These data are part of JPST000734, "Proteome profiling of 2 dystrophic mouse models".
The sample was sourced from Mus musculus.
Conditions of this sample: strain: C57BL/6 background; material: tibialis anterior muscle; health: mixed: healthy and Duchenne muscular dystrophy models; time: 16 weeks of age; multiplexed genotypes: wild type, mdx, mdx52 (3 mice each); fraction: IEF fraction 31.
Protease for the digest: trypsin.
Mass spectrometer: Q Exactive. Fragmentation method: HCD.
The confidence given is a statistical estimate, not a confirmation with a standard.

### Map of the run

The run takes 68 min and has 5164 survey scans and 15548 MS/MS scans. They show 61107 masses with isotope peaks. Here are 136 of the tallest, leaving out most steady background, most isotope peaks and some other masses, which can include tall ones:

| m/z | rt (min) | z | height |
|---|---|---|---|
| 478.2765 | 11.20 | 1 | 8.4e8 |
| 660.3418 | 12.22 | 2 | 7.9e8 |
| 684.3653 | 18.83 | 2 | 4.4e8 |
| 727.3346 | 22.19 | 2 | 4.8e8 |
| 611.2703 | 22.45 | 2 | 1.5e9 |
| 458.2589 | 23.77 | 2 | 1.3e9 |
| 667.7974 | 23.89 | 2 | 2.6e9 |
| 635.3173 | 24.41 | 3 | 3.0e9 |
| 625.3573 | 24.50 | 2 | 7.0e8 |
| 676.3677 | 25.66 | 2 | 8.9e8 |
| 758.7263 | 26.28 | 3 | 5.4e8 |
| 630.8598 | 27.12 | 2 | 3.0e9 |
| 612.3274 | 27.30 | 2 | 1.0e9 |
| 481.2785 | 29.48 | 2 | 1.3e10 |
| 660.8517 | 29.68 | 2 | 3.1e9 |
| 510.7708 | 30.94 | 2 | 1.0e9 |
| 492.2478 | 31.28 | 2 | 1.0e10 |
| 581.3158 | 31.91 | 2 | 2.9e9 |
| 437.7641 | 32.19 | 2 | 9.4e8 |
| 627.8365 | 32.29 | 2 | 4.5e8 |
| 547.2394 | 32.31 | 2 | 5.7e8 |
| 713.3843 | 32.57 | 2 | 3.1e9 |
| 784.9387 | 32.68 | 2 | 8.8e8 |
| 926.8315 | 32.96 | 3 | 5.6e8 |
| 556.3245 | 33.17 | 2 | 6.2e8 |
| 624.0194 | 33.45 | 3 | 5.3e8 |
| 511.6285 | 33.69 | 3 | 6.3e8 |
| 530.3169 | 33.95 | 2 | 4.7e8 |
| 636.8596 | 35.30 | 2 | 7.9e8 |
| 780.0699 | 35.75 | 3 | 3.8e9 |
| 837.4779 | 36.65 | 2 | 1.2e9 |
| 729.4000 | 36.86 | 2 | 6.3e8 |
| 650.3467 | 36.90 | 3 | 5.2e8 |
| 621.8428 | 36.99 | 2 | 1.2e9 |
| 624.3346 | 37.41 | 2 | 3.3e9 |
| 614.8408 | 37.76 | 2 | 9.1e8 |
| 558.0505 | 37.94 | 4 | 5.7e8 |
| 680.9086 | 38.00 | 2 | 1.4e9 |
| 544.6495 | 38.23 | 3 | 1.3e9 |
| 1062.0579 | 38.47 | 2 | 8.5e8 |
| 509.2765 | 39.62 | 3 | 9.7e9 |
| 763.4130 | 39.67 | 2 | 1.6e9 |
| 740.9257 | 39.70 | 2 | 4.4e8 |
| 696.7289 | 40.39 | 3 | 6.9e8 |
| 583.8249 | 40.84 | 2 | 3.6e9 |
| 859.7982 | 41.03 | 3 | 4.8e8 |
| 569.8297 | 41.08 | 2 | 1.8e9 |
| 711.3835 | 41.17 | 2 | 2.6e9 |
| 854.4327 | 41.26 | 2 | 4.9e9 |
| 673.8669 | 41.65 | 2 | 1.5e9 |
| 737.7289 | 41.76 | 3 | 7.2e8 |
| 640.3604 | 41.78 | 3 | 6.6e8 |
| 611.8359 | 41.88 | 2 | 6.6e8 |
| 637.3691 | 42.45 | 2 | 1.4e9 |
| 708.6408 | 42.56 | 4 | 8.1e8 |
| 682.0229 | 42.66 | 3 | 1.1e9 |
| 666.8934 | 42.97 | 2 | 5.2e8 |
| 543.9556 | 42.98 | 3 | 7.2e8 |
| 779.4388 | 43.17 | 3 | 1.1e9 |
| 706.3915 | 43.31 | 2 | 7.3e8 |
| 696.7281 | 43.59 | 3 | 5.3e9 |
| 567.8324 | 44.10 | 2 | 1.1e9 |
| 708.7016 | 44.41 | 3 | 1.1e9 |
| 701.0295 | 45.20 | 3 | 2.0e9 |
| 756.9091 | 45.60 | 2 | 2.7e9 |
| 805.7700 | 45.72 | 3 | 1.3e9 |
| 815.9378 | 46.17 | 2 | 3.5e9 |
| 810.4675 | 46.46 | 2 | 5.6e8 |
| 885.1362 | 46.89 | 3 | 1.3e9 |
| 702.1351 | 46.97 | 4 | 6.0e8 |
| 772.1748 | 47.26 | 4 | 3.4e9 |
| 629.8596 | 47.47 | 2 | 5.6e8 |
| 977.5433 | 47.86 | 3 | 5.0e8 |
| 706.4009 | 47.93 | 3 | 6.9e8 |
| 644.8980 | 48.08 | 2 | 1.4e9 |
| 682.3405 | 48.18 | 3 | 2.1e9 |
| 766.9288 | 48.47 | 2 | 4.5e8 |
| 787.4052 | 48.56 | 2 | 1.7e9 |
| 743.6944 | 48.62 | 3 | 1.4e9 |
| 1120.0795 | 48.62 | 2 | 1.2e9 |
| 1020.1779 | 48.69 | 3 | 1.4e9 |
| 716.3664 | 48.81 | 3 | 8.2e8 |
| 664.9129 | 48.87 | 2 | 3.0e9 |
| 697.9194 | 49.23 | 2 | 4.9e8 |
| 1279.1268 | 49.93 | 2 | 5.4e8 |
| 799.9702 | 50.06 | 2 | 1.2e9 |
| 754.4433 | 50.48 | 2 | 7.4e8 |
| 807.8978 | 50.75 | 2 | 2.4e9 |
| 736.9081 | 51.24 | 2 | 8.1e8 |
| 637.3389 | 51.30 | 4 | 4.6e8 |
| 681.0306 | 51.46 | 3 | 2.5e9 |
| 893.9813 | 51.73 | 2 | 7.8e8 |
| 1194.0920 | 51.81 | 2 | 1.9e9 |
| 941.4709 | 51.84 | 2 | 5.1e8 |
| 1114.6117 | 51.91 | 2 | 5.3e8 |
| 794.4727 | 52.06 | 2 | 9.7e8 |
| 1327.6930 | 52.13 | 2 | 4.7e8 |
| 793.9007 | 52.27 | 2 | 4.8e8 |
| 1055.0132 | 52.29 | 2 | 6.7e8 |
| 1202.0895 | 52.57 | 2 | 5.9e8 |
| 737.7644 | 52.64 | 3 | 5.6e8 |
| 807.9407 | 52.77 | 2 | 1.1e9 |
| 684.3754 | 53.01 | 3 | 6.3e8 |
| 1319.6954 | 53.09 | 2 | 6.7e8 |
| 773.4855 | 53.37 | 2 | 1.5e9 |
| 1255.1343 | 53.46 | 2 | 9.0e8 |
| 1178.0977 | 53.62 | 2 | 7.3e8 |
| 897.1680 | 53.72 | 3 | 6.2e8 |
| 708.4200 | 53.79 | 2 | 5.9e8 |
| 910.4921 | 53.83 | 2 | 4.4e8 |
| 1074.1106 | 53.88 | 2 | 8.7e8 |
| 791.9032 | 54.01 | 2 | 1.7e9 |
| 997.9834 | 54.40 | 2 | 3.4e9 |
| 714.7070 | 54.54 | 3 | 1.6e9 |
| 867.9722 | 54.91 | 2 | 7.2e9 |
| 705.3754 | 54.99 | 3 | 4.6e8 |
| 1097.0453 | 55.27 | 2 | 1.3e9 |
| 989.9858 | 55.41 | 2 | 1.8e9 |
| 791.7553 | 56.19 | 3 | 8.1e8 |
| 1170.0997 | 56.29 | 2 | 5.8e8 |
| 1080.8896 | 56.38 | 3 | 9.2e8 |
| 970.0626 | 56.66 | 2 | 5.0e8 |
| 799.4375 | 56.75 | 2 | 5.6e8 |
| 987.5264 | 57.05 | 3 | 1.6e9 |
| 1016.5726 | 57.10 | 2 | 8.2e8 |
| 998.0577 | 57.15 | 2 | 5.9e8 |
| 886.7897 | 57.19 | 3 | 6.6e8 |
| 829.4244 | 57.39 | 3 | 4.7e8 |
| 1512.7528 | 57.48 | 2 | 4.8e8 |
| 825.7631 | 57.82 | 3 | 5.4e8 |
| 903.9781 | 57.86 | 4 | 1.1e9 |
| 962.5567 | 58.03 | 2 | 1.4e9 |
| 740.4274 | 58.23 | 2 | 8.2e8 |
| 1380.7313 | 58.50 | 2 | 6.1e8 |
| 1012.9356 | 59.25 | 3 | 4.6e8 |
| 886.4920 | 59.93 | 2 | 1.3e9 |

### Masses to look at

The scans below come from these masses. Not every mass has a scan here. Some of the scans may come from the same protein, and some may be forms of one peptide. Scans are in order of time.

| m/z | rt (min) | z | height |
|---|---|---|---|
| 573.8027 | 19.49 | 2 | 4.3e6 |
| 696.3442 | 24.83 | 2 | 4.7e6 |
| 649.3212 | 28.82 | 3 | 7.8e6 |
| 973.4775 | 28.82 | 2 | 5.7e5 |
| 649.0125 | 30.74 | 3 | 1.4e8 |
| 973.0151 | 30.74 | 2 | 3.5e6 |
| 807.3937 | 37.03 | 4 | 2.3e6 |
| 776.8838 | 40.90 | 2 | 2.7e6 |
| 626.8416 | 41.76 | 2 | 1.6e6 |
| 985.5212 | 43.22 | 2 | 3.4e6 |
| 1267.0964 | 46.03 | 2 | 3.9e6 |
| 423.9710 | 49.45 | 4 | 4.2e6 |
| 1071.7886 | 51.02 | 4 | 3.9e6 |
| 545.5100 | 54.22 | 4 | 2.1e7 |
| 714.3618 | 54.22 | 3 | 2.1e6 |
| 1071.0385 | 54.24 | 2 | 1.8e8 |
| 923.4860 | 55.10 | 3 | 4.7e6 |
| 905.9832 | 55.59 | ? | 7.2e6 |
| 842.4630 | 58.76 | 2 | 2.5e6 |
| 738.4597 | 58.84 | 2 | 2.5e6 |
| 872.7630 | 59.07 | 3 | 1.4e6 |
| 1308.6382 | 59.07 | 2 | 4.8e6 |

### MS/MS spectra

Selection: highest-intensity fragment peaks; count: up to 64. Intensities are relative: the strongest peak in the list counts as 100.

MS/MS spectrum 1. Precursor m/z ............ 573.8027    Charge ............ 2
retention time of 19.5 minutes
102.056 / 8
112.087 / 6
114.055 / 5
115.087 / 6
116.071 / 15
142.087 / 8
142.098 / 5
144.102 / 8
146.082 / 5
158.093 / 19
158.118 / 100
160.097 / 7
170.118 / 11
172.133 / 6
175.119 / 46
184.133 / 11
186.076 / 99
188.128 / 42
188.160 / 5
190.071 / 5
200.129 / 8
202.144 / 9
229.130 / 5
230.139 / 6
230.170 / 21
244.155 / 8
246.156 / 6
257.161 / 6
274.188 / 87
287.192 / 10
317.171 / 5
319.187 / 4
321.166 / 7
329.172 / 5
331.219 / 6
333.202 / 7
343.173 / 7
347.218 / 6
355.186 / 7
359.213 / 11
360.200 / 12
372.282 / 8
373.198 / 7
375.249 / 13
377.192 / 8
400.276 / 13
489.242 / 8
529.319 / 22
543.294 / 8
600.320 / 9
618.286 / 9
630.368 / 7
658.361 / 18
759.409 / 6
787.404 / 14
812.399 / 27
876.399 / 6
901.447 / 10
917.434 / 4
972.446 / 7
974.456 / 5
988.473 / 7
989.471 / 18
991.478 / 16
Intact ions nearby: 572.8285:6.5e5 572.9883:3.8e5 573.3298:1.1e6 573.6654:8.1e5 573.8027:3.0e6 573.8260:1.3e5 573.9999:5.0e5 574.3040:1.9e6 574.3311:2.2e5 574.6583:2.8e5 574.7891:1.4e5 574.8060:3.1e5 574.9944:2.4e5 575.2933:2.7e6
Annotated peaks:
y1: 175.119
y2: 246.156
y3: 360.200
y4: 489.242
y5: 618.286
b1: 287.192
b2: 400.276
b3: 529.319
b4: 658.361
b5: 787.404
b6: 901.447
y1-NH3: 158.093
y2-NH3: 229.130
y3-NH3: 343.173
a2: 372.282
a4: 630.368
a5: 759.409
imm E: 102.056
imm R-NH3: 112.087
cleaved tag: 230.170
First choice: [+229.1629]-GLEEENAR
Reliability: almost certain
Protein: Pre-B-cell leukemia transcription factor-interacting protein 1 (Pbxip1, Q3TVI8)

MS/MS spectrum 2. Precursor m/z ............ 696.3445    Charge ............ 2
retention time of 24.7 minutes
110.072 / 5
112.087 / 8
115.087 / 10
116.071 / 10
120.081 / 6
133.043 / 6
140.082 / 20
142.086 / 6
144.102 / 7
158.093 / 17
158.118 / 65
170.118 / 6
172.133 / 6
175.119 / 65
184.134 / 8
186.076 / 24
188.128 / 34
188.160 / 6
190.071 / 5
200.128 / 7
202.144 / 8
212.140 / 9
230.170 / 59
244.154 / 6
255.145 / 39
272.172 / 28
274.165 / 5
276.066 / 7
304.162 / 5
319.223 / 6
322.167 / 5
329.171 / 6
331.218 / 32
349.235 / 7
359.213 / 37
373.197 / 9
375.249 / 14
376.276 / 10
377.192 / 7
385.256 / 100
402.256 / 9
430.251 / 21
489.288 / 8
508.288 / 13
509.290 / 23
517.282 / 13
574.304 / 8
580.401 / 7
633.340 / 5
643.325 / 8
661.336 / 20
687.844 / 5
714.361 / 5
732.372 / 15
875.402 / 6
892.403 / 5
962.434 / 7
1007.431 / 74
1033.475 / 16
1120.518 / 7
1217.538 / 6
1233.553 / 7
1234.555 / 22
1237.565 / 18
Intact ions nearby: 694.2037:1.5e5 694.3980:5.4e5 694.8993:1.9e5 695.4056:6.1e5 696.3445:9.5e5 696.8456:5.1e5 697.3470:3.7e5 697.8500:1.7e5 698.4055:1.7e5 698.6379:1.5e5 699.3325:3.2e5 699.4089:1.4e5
Annotated peaks:
y1: 175.119
y2: 272.172
y3: 385.256
y8: 875.402
y9: 962.434
y10: 1033.475
b1: 359.213
b2: 430.251
b3: 517.282
b4: 574.304
b5: 661.336
b6: 732.372
b7: 892.403
b8: 1007.431
b9: 1120.518
y1-NH3: 158.093
y2-NH3: 255.145
b5-H2O: 643.325
b6-H2O: 714.361
a1: 331.218
a2: 402.256
a3: 489.288
a5: 633.340
int C[+57.0215]D: 276.066
imm R-NH3: 112.087
imm C(cam): 133.043
cleaved tag: 230.170
First choice: [+229.1629]-EASGSAC[+57.0215]DLPR
Reliability: almost certain
Protein: 2-aminoethanethiol dioxygenase (Ado, Q6PDY2)

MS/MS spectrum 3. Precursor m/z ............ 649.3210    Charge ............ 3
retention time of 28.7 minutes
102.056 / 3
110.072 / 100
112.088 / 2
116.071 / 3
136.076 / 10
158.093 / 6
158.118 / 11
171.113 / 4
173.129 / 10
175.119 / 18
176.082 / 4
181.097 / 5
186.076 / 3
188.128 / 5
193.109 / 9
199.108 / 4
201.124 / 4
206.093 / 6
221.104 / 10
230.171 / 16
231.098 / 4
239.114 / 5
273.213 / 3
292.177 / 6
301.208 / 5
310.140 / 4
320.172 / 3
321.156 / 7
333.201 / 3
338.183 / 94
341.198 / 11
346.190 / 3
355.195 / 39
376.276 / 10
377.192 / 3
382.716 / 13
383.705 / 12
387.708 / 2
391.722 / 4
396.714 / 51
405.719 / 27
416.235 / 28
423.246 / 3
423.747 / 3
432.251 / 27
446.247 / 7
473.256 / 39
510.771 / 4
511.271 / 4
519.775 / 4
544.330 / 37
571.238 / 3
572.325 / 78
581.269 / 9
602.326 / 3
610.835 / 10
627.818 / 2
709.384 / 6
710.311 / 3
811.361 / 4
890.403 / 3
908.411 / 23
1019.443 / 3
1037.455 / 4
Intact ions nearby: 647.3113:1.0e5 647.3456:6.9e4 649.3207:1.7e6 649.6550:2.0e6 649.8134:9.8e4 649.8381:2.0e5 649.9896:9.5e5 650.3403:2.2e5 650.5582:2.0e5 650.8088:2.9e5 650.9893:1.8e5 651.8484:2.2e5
Annotated peaks:
y1: 175.119
y2: 338.183
y5: 581.269
y6: 710.311
y7: 811.361
y8: 908.411
y9: 1037.455
b1: 301.208
b2: 416.235
b3: 473.256
b4: 572.325
b5: 709.384
b5^2: 355.195
b6^2: 405.719
b8^2: 519.775
y1-NH3: 158.093
y2-H2O: 320.172
y2-NH3: 321.156
y8-H2O: 890.403
y9-H2O: 1019.443
b5-H2O^2: 346.190
b6-H2O^2: 396.714
b7-H2O^2: 446.247
b8-H2O^2: 510.771
a1: 273.213
a4: 544.330
int PT-CO: 171.113
int TV-CO: 173.129
int PT-H2O: 181.097
int PT: 199.108
int TV: 201.124
int HT-H2O: 221.104
int TE: 231.098
int HT: 239.114
int PTEAGD: 571.238
imm E: 102.056
imm H: 110.072
imm R-NH3: 112.088
imm Y: 136.076
cleaved tag: 230.171
b8-H2O^2 iso1: 511.271
First choice: [+229.1629]-ADGVHTVEPTEAGDYR
Reliability: almost certain
Protein: Transmembrane emp24 domain-containing protein 1 (Tmed1, Q3V009)

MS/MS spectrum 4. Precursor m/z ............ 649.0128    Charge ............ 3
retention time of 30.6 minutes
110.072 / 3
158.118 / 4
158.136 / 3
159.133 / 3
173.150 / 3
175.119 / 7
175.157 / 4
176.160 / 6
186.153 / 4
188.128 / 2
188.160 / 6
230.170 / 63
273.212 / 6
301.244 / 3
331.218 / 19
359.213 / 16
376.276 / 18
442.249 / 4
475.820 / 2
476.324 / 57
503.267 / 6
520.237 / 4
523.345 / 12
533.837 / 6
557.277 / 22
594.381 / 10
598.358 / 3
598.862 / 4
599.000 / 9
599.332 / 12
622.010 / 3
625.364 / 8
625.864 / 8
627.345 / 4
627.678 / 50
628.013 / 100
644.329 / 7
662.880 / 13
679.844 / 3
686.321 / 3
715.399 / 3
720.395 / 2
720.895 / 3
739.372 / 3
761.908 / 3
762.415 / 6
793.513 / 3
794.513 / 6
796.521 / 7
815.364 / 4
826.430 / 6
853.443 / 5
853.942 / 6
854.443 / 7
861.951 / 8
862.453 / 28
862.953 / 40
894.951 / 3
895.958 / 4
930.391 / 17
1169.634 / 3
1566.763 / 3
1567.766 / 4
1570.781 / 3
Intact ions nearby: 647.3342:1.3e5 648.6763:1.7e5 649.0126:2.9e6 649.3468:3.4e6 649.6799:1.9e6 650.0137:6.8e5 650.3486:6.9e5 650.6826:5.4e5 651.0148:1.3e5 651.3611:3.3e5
Annotated peaks:
y1: 376.276
y2: 523.345
y3: 594.381
y4^2: 476.324
y5^2: 533.837
y6^2: 598.358
y7^2: 662.880
y8^2: 720.395
b1: 359.213
b2-CH4SO: 442.249
b3-CH4SO: 557.277
b4-CH4SO: 686.321
b5-CH4SO: 815.364
b6-CH4SO: 930.391
a1: 331.218
p-CH4SO^3: 627.678
cleaved tag: 230.170
y6^2 iso1: 598.862
p-CH4SO^3 iso1: 628.013
y8^2 iso1: 720.895
First choice: [+229.1629]-EM[+15.9949]DEEDK[+229.1629]AFK[+229.1629]
Reliability: almost certain
Protein: Translation machinery-associated protein 7 (Tma7, Q8K003)

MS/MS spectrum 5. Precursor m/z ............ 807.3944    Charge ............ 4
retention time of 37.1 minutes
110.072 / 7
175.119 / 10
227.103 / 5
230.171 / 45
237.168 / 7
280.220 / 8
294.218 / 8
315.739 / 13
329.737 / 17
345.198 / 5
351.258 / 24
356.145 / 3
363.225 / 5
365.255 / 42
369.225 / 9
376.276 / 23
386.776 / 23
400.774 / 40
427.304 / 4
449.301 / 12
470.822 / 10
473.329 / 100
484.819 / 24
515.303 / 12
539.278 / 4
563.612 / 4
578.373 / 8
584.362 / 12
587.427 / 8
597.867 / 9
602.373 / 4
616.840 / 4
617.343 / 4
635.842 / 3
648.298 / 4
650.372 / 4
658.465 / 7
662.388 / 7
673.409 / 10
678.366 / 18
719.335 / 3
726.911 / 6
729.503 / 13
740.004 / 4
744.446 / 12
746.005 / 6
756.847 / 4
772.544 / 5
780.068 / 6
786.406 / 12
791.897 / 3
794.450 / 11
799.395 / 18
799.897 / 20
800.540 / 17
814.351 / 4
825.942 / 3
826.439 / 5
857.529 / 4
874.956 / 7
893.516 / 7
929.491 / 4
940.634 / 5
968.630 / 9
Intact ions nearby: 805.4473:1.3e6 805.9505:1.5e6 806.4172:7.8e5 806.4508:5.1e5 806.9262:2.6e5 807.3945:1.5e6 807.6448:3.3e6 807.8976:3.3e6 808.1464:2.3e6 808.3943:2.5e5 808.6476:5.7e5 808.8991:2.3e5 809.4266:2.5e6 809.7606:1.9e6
Annotated peaks:
y1: 376.276
y2: 473.329
y2^2: 237.168
y3: 602.373
y4: 673.409
y5: 744.446
y6: 857.529
y11^2: 756.847
b1: 587.427
b1^2: 294.218
b2: 658.465
b2^2: 329.737
b3: 729.503
b3^2: 365.255
b4: 800.540
b4^2: 400.774
b5^2: 449.301
b6: 968.630
b6^2: 484.819
b8^2: 597.867
b9^2: 662.388
b10^2: 726.911
y3-H2O: 584.362
a4: 772.544
a6: 940.634
int PE: 227.103
int PEE: 356.145
cleaved tag: 230.171
First choice: [+229.1629]-K[+229.1629]AAAPAPEEEM[+15.9949]DEC[+57.0215]EQALAAEPK[+229.1629] with a calcium ion in place of two protons (+37.947 Da) (unlocalised)
Reliability: highly likely
Protein: Elongation factor 1-gamma (Eef1g, Q9D8N0)

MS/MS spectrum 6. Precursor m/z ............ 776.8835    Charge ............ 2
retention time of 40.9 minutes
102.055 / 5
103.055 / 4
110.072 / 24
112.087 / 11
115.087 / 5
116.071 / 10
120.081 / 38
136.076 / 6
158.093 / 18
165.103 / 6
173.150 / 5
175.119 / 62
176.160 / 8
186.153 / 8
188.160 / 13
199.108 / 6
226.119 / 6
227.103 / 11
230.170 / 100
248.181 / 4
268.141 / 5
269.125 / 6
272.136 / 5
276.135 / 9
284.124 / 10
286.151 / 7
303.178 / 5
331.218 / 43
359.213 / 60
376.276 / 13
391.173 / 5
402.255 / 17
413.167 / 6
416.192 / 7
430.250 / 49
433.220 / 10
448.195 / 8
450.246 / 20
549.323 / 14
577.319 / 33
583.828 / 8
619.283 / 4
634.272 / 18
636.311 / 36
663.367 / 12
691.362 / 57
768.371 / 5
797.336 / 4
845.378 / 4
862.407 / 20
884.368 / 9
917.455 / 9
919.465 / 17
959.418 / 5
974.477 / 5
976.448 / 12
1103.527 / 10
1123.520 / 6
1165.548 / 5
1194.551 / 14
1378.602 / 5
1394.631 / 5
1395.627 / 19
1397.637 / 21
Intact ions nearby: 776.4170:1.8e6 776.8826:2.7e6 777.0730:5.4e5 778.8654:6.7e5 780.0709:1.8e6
Annotated peaks:
y1: 175.119
y2: 303.178
y3: 450.246
y5: 636.311
y7: 862.407
y8: 976.448
y9: 1123.520
y10: 1194.551
b1: 359.213
b2: 430.250
b3: 577.319
b4: 691.362
b6: 917.455
b7: 974.477
b8: 1103.527
y1-NH3: 158.093
y2-NH3: 286.151
y3-NH3: 433.220
y5-NH3: 619.283
y7-NH3: 845.378
y8-NH3: 959.418
a1: 331.218
a2: 402.255
a3: 549.323
a4: 663.367
p-NH3^2: 768.371
int PE-CO: 199.108
int PE: 227.103
int FQ: 276.135
int PEG: 284.124
int PEGE: 413.167
imm E: 102.055
imm R-NH3: 112.087
imm F: 120.081
cleaved tag: 230.170
First choice: [+229.1629]-Q[+0.9840]AFNPEGEFQR
Reliability: almost certain
Protein: Myotilin (Myot, Q9JIF9)

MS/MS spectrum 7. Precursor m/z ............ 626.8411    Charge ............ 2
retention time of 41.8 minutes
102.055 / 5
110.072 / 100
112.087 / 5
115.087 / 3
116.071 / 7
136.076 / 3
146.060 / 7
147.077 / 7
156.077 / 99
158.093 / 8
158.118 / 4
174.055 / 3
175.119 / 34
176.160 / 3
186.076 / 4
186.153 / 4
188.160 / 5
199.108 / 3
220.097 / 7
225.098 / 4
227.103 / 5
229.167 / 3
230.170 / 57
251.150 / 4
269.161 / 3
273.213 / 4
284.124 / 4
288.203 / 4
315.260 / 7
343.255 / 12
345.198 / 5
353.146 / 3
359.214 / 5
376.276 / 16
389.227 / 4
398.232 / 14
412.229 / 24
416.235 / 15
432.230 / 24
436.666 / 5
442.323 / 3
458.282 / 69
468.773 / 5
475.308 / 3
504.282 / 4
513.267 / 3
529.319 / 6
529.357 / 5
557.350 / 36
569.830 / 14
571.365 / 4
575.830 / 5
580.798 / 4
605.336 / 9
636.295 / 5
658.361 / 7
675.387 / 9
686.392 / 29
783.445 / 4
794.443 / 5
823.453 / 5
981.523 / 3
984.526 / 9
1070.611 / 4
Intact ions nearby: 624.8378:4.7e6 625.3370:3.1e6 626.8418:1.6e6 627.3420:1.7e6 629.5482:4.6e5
Annotated peaks:
y1: 156.077
y2: 269.161
b1: 343.255
b2: 458.282
b3: 557.350
b5: 783.445
b8: 984.526
y2-H2O: 251.150
a1: 315.260
a3: 529.357
int PE-CO: 199.108
int PE: 227.103
int PEG: 284.124
imm E: 102.055
imm H: 110.072
cleaved tag: 230.170
First choice: [+229.1629]-LDVPEGSGLH
Reliability: almost certain
Protein: Tripartite motif-containing protein 54 (Trim54, Q9ERP3)

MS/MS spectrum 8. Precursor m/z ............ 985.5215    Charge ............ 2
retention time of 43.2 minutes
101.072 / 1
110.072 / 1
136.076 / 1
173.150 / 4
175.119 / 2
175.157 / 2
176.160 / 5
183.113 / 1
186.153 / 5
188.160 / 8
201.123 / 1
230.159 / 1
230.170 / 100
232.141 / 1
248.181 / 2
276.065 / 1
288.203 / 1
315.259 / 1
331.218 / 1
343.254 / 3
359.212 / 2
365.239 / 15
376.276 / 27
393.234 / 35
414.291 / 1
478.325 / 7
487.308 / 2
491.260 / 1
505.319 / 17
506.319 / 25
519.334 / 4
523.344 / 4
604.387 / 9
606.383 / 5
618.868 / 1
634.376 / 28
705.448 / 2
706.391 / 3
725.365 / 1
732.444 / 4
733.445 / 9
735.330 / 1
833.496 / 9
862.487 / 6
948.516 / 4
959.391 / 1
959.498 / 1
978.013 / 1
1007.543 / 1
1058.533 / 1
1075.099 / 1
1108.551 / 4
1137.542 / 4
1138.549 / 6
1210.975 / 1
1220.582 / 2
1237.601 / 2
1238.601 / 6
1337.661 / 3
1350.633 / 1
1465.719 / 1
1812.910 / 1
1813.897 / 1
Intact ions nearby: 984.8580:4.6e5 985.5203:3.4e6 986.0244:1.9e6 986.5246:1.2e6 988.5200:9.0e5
Annotated peaks:
y1: 376.276
y2: 505.319
y3: 604.387
y4: 732.444
y5: 833.496
y6: 948.516
y7: 1108.551
y8: 1237.601
b1: 393.234
b2: 506.319
b3: 634.376
b4: 733.445
b5: 862.487
b7: 1137.542
b8: 1238.601
b10: 1465.719
y2-H2O: 487.308
b8-H2O: 1220.582
a1: 365.239
a2: 478.325
a3: 606.383
a4: 705.448
int C[+57.0215]D: 276.065
imm Q: 101.072
imm Y: 136.076
cleaved tag: 230.170
First choice: [+229.1629]-YLQVEC[+57.0215]DTQVEK[+229.1629]
Reliability: almost certain
Protein: Conserved oligomeric Golgi complex subunit 4 (Cog4, Q8R1U1)

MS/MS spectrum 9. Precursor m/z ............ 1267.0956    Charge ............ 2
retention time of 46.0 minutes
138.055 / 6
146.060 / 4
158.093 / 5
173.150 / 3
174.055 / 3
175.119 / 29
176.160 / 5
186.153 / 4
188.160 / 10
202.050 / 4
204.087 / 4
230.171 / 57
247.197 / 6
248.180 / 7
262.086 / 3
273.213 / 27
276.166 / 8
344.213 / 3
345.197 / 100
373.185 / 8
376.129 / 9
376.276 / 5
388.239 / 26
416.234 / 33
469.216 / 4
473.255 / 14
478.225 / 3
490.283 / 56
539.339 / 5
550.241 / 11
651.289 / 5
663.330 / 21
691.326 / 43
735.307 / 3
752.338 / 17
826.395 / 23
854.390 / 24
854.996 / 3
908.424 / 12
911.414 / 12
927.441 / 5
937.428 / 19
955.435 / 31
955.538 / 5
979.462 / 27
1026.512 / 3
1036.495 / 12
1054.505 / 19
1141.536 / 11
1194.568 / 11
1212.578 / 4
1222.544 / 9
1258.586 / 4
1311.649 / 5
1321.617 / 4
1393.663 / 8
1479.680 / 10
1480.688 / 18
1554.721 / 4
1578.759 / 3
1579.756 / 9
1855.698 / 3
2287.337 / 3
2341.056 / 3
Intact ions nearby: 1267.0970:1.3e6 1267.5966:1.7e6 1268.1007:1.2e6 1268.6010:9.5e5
Annotated peaks:
y1: 175.119
y2: 276.166
y4: 550.241
y5: 651.289
y6: 752.338
y8: 908.424
y9: 979.462
y11: 1222.544
y12: 1321.617
y14: 1479.680
y15: 1578.759
b1: 345.197
b2: 416.234
b3: 473.255
b4: 691.326
b5: 854.390
b6: 955.435
b7: 1054.505
b8: 1141.536
b9: 1212.578
b10: 1311.649
b12: 1554.721
y1-NH3: 158.093
y3-NH3: 373.185
y6-NH3: 735.307
b6-H2O: 937.428
b7-H2O: 1036.495
b9-H2O: 1194.568
b20-H2O: 2341.056
a2: 388.239
a4: 663.330
a5: 826.395
a6: 927.441
a7: 1026.512
p-NH3^2: 1258.586
int TC[+57.0215]: 262.086
int TC[+57.0215]N: 376.129
cleaved tag: 230.171
First choice: [+229.1629]-DAGW[+31.9898]YTVSAVNEAGVTTC[+57.0215]NTR
Reliability: highly likely
Protein: Myotilin (Myot, Q9JIF9)

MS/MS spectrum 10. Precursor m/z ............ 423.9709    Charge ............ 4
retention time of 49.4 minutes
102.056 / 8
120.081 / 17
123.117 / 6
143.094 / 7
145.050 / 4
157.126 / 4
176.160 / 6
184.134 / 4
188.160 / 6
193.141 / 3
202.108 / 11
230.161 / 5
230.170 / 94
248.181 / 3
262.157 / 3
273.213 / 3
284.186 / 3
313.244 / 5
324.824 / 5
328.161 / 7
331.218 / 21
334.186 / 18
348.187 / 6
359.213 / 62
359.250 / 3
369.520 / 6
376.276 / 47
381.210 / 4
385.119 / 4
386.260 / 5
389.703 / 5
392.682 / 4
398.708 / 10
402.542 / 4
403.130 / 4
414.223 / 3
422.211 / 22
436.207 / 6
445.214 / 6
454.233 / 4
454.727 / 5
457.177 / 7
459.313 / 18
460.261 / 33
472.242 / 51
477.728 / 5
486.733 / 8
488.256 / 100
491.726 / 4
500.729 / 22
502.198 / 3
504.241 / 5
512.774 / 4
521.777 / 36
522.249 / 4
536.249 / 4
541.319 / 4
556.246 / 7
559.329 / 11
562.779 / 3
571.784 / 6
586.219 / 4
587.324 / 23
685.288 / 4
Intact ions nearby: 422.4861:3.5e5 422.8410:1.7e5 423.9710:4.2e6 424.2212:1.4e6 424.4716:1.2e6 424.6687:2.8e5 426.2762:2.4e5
Annotated peaks:
y1: 376.276
y2^2: 262.157
y6^2: 504.241
b1: 359.213
b2: 488.256
b3: 587.324
y1-NH3: 359.250
y2-CH4SO: 459.313
y2-CH4SO^2: 230.161
y6-CH4SO^2: 472.242
a1: 331.218
a2: 460.261
a3: 559.329
imm E: 102.056
imm F: 120.081
cleaved tag: 230.170
First choice: [+229.1629]-EEVVFEAVM[+15.9949]K[+229.1629] with a calcium ion in place of two protons (+37.947 Da); the site is not settled
Reliability: highly likely
Protein: Kelch-like protein 41 (Klhl41, A2AUC9)

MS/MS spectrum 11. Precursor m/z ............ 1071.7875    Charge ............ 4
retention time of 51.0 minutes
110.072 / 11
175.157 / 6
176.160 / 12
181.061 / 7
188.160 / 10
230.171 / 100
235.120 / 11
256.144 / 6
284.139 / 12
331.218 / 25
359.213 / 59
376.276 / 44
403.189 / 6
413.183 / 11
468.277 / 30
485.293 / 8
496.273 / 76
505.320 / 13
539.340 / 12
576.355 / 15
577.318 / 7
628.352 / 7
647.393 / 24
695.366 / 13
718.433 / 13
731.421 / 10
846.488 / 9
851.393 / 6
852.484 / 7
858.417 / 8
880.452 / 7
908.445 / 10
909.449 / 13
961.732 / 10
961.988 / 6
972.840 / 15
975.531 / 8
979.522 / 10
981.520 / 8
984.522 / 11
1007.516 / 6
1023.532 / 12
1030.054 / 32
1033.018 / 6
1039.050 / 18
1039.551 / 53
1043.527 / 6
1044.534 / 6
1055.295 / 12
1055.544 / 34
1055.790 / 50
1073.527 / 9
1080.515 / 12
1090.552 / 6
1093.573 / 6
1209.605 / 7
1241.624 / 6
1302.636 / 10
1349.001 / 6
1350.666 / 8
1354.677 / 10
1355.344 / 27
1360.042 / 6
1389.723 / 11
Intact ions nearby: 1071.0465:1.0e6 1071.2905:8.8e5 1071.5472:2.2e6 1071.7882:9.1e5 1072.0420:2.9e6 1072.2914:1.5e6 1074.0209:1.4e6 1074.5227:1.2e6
Annotated peaks:
y1: 376.276
y2: 505.320
y3: 576.355
y4: 647.393
y5: 718.433
y6: 846.488
y7: 975.531
y9^2: 731.421
y11^2: 852.484
y13^2: 981.520
y14^2: 1030.054
y20^3: 972.840
y22^3: 1043.527
b1: 359.213
b2: 496.273
b5: 908.445
b6: 1007.516
b7-CH4SO: 1090.552
b9-CH4SO: 1302.636
a1: 331.218
a2: 468.277
a5: 880.452
a6: 979.522
p-CH4SO^4: 1055.295
int HP: 235.120
int PW-CO: 256.144
int PW: 284.139
int PWE: 413.183
imm H: 110.072
cleaved tag: 230.171
b5 iso1: 909.449
p-CH4SO^4 iso1: 1055.544
p-CH4SO^4 iso2: 1055.790
First choice: [+229.1629]-EHPWEVM[+15.9949]PDLYFYRDPEEIEK[+229.1629]EEQAAAEK[+229.1629] as its M+2 isotope
Reliability: highly likely
Other possibilities: [+229.1629]-EHPWEVMP[+15.9949]DLYFYRDPEEIEK[+229.1629]EEQAAAEK[+229.1629] as its M+2 isotope (less likely)
Positional isomers that this scan does not fully resolve.
Protein: Small ribosomal subunit protein uS2 (Rpsa, P14206)

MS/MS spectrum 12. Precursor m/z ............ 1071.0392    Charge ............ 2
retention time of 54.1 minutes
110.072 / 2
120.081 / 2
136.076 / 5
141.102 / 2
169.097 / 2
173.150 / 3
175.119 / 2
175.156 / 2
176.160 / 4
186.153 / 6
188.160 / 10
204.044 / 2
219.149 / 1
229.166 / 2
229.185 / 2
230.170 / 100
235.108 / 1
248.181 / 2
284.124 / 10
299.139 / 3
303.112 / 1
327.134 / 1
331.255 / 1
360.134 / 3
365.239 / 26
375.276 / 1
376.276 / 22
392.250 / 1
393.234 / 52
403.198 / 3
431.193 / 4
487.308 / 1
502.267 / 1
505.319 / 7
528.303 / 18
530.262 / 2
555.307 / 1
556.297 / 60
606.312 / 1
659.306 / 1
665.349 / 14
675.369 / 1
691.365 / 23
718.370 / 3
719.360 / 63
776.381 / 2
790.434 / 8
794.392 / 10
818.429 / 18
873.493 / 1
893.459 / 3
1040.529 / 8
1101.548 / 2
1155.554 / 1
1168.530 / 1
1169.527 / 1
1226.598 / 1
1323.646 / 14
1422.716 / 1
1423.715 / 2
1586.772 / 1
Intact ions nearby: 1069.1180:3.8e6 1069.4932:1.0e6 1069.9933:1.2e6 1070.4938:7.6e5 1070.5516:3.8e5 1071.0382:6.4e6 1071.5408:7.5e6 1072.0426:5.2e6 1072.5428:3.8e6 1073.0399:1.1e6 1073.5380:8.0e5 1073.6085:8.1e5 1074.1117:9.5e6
Annotated peaks:
y1: 376.276
y2: 505.319
y3: 665.349
y4: 794.392
y5: 893.459
y6: 1040.529
y7: 1155.554
y8: 1226.598
y9: 1323.646
y10: 1422.716
b1: 393.234
b2: 556.297
b3: 719.360
b4: 818.429
b7: 1101.548
y2-H2O: 487.308
y4-H2O: 776.381
a1: 365.239
a2: 528.303
a3: 691.365
a4: 790.434
int PA-CO: 141.102
int PA: 169.097
int PAD: 284.124
int YY-CO: 299.139
int YY: 327.134
int PADF: 431.193
int PADFV: 530.262
int PADFVE: 659.306
imm F: 120.081
imm Y: 136.076
cleaved tag: 230.170
First choice: [+229.1629]-YYYVPADFVEC[+57.0215]EK[+229.1629]
Reliability: almost certain
Protein: Phosphorylase b kinase regulatory subunit beta (Phkb, Q7TSH2)

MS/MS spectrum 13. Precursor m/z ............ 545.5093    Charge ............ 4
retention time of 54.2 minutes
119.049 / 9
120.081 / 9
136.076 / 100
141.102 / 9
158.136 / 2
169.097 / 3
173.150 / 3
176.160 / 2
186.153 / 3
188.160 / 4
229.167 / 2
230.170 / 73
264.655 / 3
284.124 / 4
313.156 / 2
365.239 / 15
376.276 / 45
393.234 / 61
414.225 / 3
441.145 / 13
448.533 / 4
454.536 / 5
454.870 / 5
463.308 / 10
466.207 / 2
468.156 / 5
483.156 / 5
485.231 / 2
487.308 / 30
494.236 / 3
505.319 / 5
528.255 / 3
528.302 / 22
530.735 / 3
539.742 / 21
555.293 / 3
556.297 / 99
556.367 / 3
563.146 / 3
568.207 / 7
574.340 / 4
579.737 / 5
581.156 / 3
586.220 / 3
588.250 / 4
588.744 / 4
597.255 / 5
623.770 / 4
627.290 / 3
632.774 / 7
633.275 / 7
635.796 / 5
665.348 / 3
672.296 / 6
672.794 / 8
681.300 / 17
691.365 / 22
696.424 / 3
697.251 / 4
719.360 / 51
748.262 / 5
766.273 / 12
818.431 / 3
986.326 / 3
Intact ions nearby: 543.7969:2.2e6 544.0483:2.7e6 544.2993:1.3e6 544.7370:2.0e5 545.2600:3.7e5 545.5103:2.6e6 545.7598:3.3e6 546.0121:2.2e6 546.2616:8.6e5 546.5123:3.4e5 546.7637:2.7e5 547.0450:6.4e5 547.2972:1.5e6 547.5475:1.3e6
Compared with scan 12, the neutral mass is about 37.94 Da heavier. Shared peaks include scan 12's b1, b2, b3, b4, y1, y2 and y3.
Annotated peaks:
y1: 376.276
y2: 505.319
y3: 665.348
y5^2: 466.207
y6^2: 539.742
y7^2: 597.255
y8^2: 632.774
y9^2: 681.300
b1: 393.234
b2: 556.297
b3: 719.360
b4: 818.431
y2-H2O: 487.308
y6-H2O^2: 530.735
y7-H2O^2: 588.250
y7-NH3^2: 588.744
y8-H2O^2: 623.770
y9-H2O^2: 672.296
a1: 365.239
a2: 528.302
a3: 691.365
int PA-CO: 141.102
int PA: 169.097
int PAD: 284.124
int PADFVE[+37.9469]: 697.251
imm F: 120.081
imm Y: 136.076
cleaved tag: 230.170
y8^2 iso1: 633.275
y9-H2O^2 iso1: 672.794
First choice: [+229.1629]-YYYVPADFVEC[+57.0215]EK[+229.1629] and a calcium ion in place of two protons (+37.947 Da), position not fixed by the fragments
Reliability: highly likely
Protein: Phosphorylase b kinase regulatory subunit beta (Phkb, Q7TSH2)

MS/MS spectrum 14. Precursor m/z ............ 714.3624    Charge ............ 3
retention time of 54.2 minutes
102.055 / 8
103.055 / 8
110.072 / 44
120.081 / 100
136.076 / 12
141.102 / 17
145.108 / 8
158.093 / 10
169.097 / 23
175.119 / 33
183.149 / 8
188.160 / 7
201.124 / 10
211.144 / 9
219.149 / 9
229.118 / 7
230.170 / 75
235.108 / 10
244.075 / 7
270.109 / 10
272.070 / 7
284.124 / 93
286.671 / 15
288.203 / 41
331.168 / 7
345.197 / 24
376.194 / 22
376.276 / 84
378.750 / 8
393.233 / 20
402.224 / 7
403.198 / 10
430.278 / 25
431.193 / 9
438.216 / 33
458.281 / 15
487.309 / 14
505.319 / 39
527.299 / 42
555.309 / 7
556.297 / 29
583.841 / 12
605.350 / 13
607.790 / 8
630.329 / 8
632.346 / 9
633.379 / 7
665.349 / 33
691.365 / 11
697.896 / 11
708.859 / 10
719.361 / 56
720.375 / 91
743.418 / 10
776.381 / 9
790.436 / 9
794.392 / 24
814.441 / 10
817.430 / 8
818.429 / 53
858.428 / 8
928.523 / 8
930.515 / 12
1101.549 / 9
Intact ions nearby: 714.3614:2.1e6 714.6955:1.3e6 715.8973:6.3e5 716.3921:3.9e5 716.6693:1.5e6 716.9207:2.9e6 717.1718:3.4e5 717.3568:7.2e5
Same neutral mass as scan 12, at another charge and at about the same time. Shared peaks include that scan's b2, b3, b4, b7, y1, y2, y3 and y4.
Annotated peaks:
y1: 376.276
y2: 505.319
y3: 665.349
y4: 794.392
b1: 393.233
b2: 556.297
b3: 719.361
b4: 818.429
b7: 1101.549
y2-H2O: 487.309
y4-H2O: 776.381
a3: 691.365
a4: 790.436
int PAD: 284.124
int PADF: 431.193
imm E: 102.055
imm F: 120.081
imm Y: 136.076
cleaved tag: 230.170
First choice: [+229.1629]-YYYVPADFVEC[+57.0215]EK[+229.1629]
Reliability: almost certain
Protein: Phosphorylase b kinase regulatory subunit beta (Phkb, Q7TSH2)

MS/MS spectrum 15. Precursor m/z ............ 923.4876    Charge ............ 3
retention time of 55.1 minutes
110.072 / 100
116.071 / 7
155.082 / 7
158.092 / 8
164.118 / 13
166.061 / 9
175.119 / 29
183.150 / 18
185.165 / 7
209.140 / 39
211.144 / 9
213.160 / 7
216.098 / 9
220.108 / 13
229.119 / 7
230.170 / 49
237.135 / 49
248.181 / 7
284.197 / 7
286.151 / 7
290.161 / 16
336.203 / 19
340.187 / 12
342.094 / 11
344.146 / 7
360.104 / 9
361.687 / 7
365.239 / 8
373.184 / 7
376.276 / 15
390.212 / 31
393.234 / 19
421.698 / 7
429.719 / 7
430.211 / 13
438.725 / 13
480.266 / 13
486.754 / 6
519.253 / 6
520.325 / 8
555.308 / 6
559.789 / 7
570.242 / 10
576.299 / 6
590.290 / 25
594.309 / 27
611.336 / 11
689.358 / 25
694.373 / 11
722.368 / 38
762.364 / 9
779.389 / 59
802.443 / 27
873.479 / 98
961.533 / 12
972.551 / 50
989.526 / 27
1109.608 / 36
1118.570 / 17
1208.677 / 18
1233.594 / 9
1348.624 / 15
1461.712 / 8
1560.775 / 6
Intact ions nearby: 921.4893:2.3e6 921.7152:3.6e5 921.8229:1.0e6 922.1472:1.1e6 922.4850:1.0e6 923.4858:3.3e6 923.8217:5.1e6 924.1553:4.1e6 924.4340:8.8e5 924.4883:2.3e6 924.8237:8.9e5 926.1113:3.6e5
Annotated peaks:
y1: 175.119
y3: 390.212
y4: 519.253
y5: 590.290
y6: 689.358
y7: 802.443
y8: 873.479
y9: 972.551
y10: 1109.608
y10^2: 555.308
y11: 1208.677
b1: 393.234
b2: 480.266
b3: 594.309
b4: 722.368
b5: 779.389
b7: 989.526
b8: 1118.570
b9: 1233.594
b10: 1348.624
b11: 1461.712
b12: 1560.775
y1-NH3: 158.092
y2-NH3: 286.151
y3-NH3: 373.184
b3-H2O: 576.299
b5-NH3: 762.364
a1: 365.239
a4: 694.373
a7: 961.533
int GP: 155.082
int PL-CO: 183.150
int LV-CO: 185.165
int VH-CO: 209.140
int PL: 211.144
int LV: 213.160
int SQ: 216.098
int DL: 229.119
int VH: 237.135
int VAL: 284.197
int VVH: 336.203
int PLE: 340.187
int EN[+0.9840]D-H2O: 342.094
int N[+0.9840]DL: 344.146
int EN[+0.9840]D: 360.104
int PLEN[+0.9840]D: 570.242
imm H: 110.072
cleaved tag: 230.170
First choice: [+229.1629]-YSNQGPLEN[+0.9840]DLVVHVALVAESQR
Reliability: almost certain
Protein: Phosphorylase b kinase regulatory subunit beta (Phkb, Q7TSH2)

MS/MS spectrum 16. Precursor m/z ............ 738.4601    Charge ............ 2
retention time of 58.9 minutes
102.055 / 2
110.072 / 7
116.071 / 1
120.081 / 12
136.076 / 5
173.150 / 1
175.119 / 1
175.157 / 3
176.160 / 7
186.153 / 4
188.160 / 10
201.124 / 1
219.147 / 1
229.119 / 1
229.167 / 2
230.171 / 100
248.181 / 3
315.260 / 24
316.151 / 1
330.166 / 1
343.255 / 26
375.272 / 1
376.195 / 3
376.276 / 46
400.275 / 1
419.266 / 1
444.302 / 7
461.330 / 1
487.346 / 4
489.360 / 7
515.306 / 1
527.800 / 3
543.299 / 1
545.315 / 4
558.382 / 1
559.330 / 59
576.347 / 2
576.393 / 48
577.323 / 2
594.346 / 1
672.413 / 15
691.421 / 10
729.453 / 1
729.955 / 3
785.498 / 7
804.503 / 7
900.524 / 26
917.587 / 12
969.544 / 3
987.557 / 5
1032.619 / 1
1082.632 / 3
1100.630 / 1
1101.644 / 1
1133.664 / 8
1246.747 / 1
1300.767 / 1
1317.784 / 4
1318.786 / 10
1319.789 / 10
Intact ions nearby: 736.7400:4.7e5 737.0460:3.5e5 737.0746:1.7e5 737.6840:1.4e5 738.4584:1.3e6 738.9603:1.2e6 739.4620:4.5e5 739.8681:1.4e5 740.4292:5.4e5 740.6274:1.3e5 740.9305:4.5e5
Annotated peaks:
y1: 376.276
y2: 489.360
y3: 576.393
y4: 691.421
y5: 804.503
y6: 917.587
y7: 1032.619
y8: 1133.664
b1: 343.255
b2: 444.302
b3: 559.330
b4: 672.413
b5: 785.498
b6: 900.524
b7: 987.557
y3-H2O: 558.382
b7-H2O: 969.544
b8-H2O: 1082.632
a1: 315.260
p-H2O^2: 729.453
int SI: 201.124
int DI: 229.119
int LDS: 316.151
int TDI: 330.166
cleaved tag: 230.171
First choice: [+229.1629]-ITDILDSIK[+229.1629]
Reliability: almost certain
Protein: Carbonic anhydrase 13 (Ca13, Q9D6N1)

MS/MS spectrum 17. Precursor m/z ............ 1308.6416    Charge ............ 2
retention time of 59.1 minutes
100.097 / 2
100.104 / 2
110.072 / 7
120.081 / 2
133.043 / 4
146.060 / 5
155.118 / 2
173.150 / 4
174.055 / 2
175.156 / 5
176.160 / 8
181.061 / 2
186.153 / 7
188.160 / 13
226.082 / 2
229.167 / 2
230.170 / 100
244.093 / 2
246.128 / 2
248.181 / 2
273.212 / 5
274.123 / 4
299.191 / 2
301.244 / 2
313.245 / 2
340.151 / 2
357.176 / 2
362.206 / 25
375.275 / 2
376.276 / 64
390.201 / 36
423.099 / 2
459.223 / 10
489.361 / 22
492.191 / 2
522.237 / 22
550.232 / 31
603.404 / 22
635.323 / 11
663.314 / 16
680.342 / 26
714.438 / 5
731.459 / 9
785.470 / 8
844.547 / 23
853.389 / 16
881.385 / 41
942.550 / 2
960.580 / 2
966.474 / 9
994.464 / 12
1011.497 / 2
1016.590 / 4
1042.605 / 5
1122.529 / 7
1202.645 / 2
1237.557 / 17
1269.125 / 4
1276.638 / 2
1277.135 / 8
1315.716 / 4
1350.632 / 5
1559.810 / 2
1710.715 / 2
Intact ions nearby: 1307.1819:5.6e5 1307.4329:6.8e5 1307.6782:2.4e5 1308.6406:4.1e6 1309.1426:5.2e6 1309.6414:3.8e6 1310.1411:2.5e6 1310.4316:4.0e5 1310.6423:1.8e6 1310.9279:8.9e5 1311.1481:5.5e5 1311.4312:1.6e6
Annotated peaks:
y1: 376.276
y2: 489.361
y3: 603.404
y4: 731.459
y5: 844.547
b1: 390.201
b2: 550.232
b3: 663.314
b4: 881.385
b5: 994.464
b6: 1122.529
b7: 1237.557
b8: 1350.632
y4-NH3: 714.438
y6-NH3: 942.550
y7-CH4SO: 1042.605
y8-CH4SO: 1202.645
a1: 362.206
a2: 522.237
a3: 635.323
a4: 853.389
a5: 966.474
p-CH4SO^2: 1276.638
int QD: 244.093
int C[+57.0215]L-CO: 246.128
int C[+57.0215]L: 274.123
int IQD: 357.176
int C[+57.0215]M[+15.9949]D: 423.099
int C[+57.0215]LW[+31.9898]: 492.191
imm C(cam): 133.043
cleaved tag: 230.170
First choice: [+229.1629]-C[+57.0215]C[+57.0215]LW[+31.9898]IQDLC[+57.0215]M[+15.9949]DLQNLK[+229.1629]
Reliability: highly likely
Protein: Adenylosuccinate lyase (Adsl, P54822)

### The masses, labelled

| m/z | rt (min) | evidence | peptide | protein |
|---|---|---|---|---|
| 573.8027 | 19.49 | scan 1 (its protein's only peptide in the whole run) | [+229.1629]-GLEEENAR | Pbxip1 (rests on one peptide) |
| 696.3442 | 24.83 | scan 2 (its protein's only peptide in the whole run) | [+229.1629]-EASGSAC[+57.0215]DLPR | Ado (rests on one peptide) |
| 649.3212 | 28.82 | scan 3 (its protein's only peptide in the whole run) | [+229.1629]-ADGVHTVEPTEAGDYR | Tmed1 (rests on one peptide) |
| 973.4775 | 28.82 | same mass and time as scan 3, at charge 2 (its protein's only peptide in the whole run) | [+229.1629]-ADGVHTVEPTEAGDYR | Tmed1 (rests on one peptide) |
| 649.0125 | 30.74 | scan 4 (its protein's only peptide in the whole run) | [+229.1629]-EM[+15.9949]DEEDK[+229.1629]AFK[+229.1629] | Tma7 (rests on one peptide) |
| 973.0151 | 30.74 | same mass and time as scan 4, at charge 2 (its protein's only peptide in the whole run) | [+229.1629]-EM[+15.9949]DEEDK[+229.1629]AFK[+229.1629] | Tma7 (rests on one peptide) |
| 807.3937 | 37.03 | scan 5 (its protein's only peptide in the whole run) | [+229.1629]-K[+229.1629]AAAPAPEEEM[+15.9949]DEC[+57.0215]EQALAAEPK[+229.1629] with a calcium ion in place of two protons (+37.947 Da) (unlocalised) | Eef1g (rests on one peptide) |
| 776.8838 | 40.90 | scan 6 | [+229.1629]-Q[+0.9840]AFNPEGEFQR | Myot |
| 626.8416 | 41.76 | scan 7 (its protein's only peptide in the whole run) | [+229.1629]-LDVPEGSGLH | Trim54 (rests on one peptide) |
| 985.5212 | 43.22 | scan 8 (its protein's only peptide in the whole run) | [+229.1629]-YLQVEC[+57.0215]DTQVEK[+229.1629] | Cog4 (rests on one peptide) |
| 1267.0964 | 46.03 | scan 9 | [+229.1629]-DAGW[+31.9898]YTVSAVNEAGVTTC[+57.0215]NTR | Myot |
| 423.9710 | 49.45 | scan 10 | [+229.1629]-EEVVFEAVM[+15.9949]K[+229.1629], carrying a calcium ion in place of two protons (+37.947 Da) at an undetermined site | Klhl41 |
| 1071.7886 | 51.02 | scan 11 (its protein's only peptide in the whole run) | [+229.1629]-EHPWEVM[+15.9949]PDLYFYRDPEEIEK[+229.1629]EEQAAAEK[+229.1629] as its M+2 isotope (site uncertain) | Rpsa (rests on one peptide) |
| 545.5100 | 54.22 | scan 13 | [+229.1629]-YYYVPADFVEC[+57.0215]EK[+229.1629] and a calcium ion in place of two protons (+37.947 Da), position not fixed by the fragments | Phkb |
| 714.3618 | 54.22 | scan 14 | [+229.1629]-YYYVPADFVEC[+57.0215]EK[+229.1629] | Phkb |
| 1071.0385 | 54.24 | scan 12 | [+229.1629]-YYYVPADFVEC[+57.0215]EK[+229.1629] | Phkb |
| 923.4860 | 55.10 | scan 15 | [+229.1629]-YSNQGPLEN[+0.9840]DLVVHVALVAESQR | Phkb |
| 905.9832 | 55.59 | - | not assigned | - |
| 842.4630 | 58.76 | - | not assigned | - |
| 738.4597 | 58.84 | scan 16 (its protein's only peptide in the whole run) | [+229.1629]-ITDILDSIK[+229.1629] | Ca13 (rests on one peptide) |
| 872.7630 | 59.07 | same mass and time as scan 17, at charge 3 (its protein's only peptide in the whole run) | [+229.1629]-C[+57.0215]C[+57.0215]LW[+31.9898]IQDLC[+57.0215]M[+15.9949]DLQNLK[+229.1629] | Adsl (rests on one peptide) |
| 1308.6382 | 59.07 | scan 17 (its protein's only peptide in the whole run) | [+229.1629]-C[+57.0215]C[+57.0215]LW[+31.9898]IQDLC[+57.0215]M[+15.9949]DLQNLK[+229.1629] | Adsl (rests on one peptide) |

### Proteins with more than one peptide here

- Scans 6 and 9: 2 peptides of Myotilin (Myot, Q9JIF9). These scans cover residues 415-435 and 473-483 of its 496 residues.
- Scans 12, 13, 14 and 15: 2 peptides of Phosphorylase b kinase regulatory subunit beta (Phkb, Q7TSH2). These scans cover residues 401-413 and 475-497 of its 1085 residues.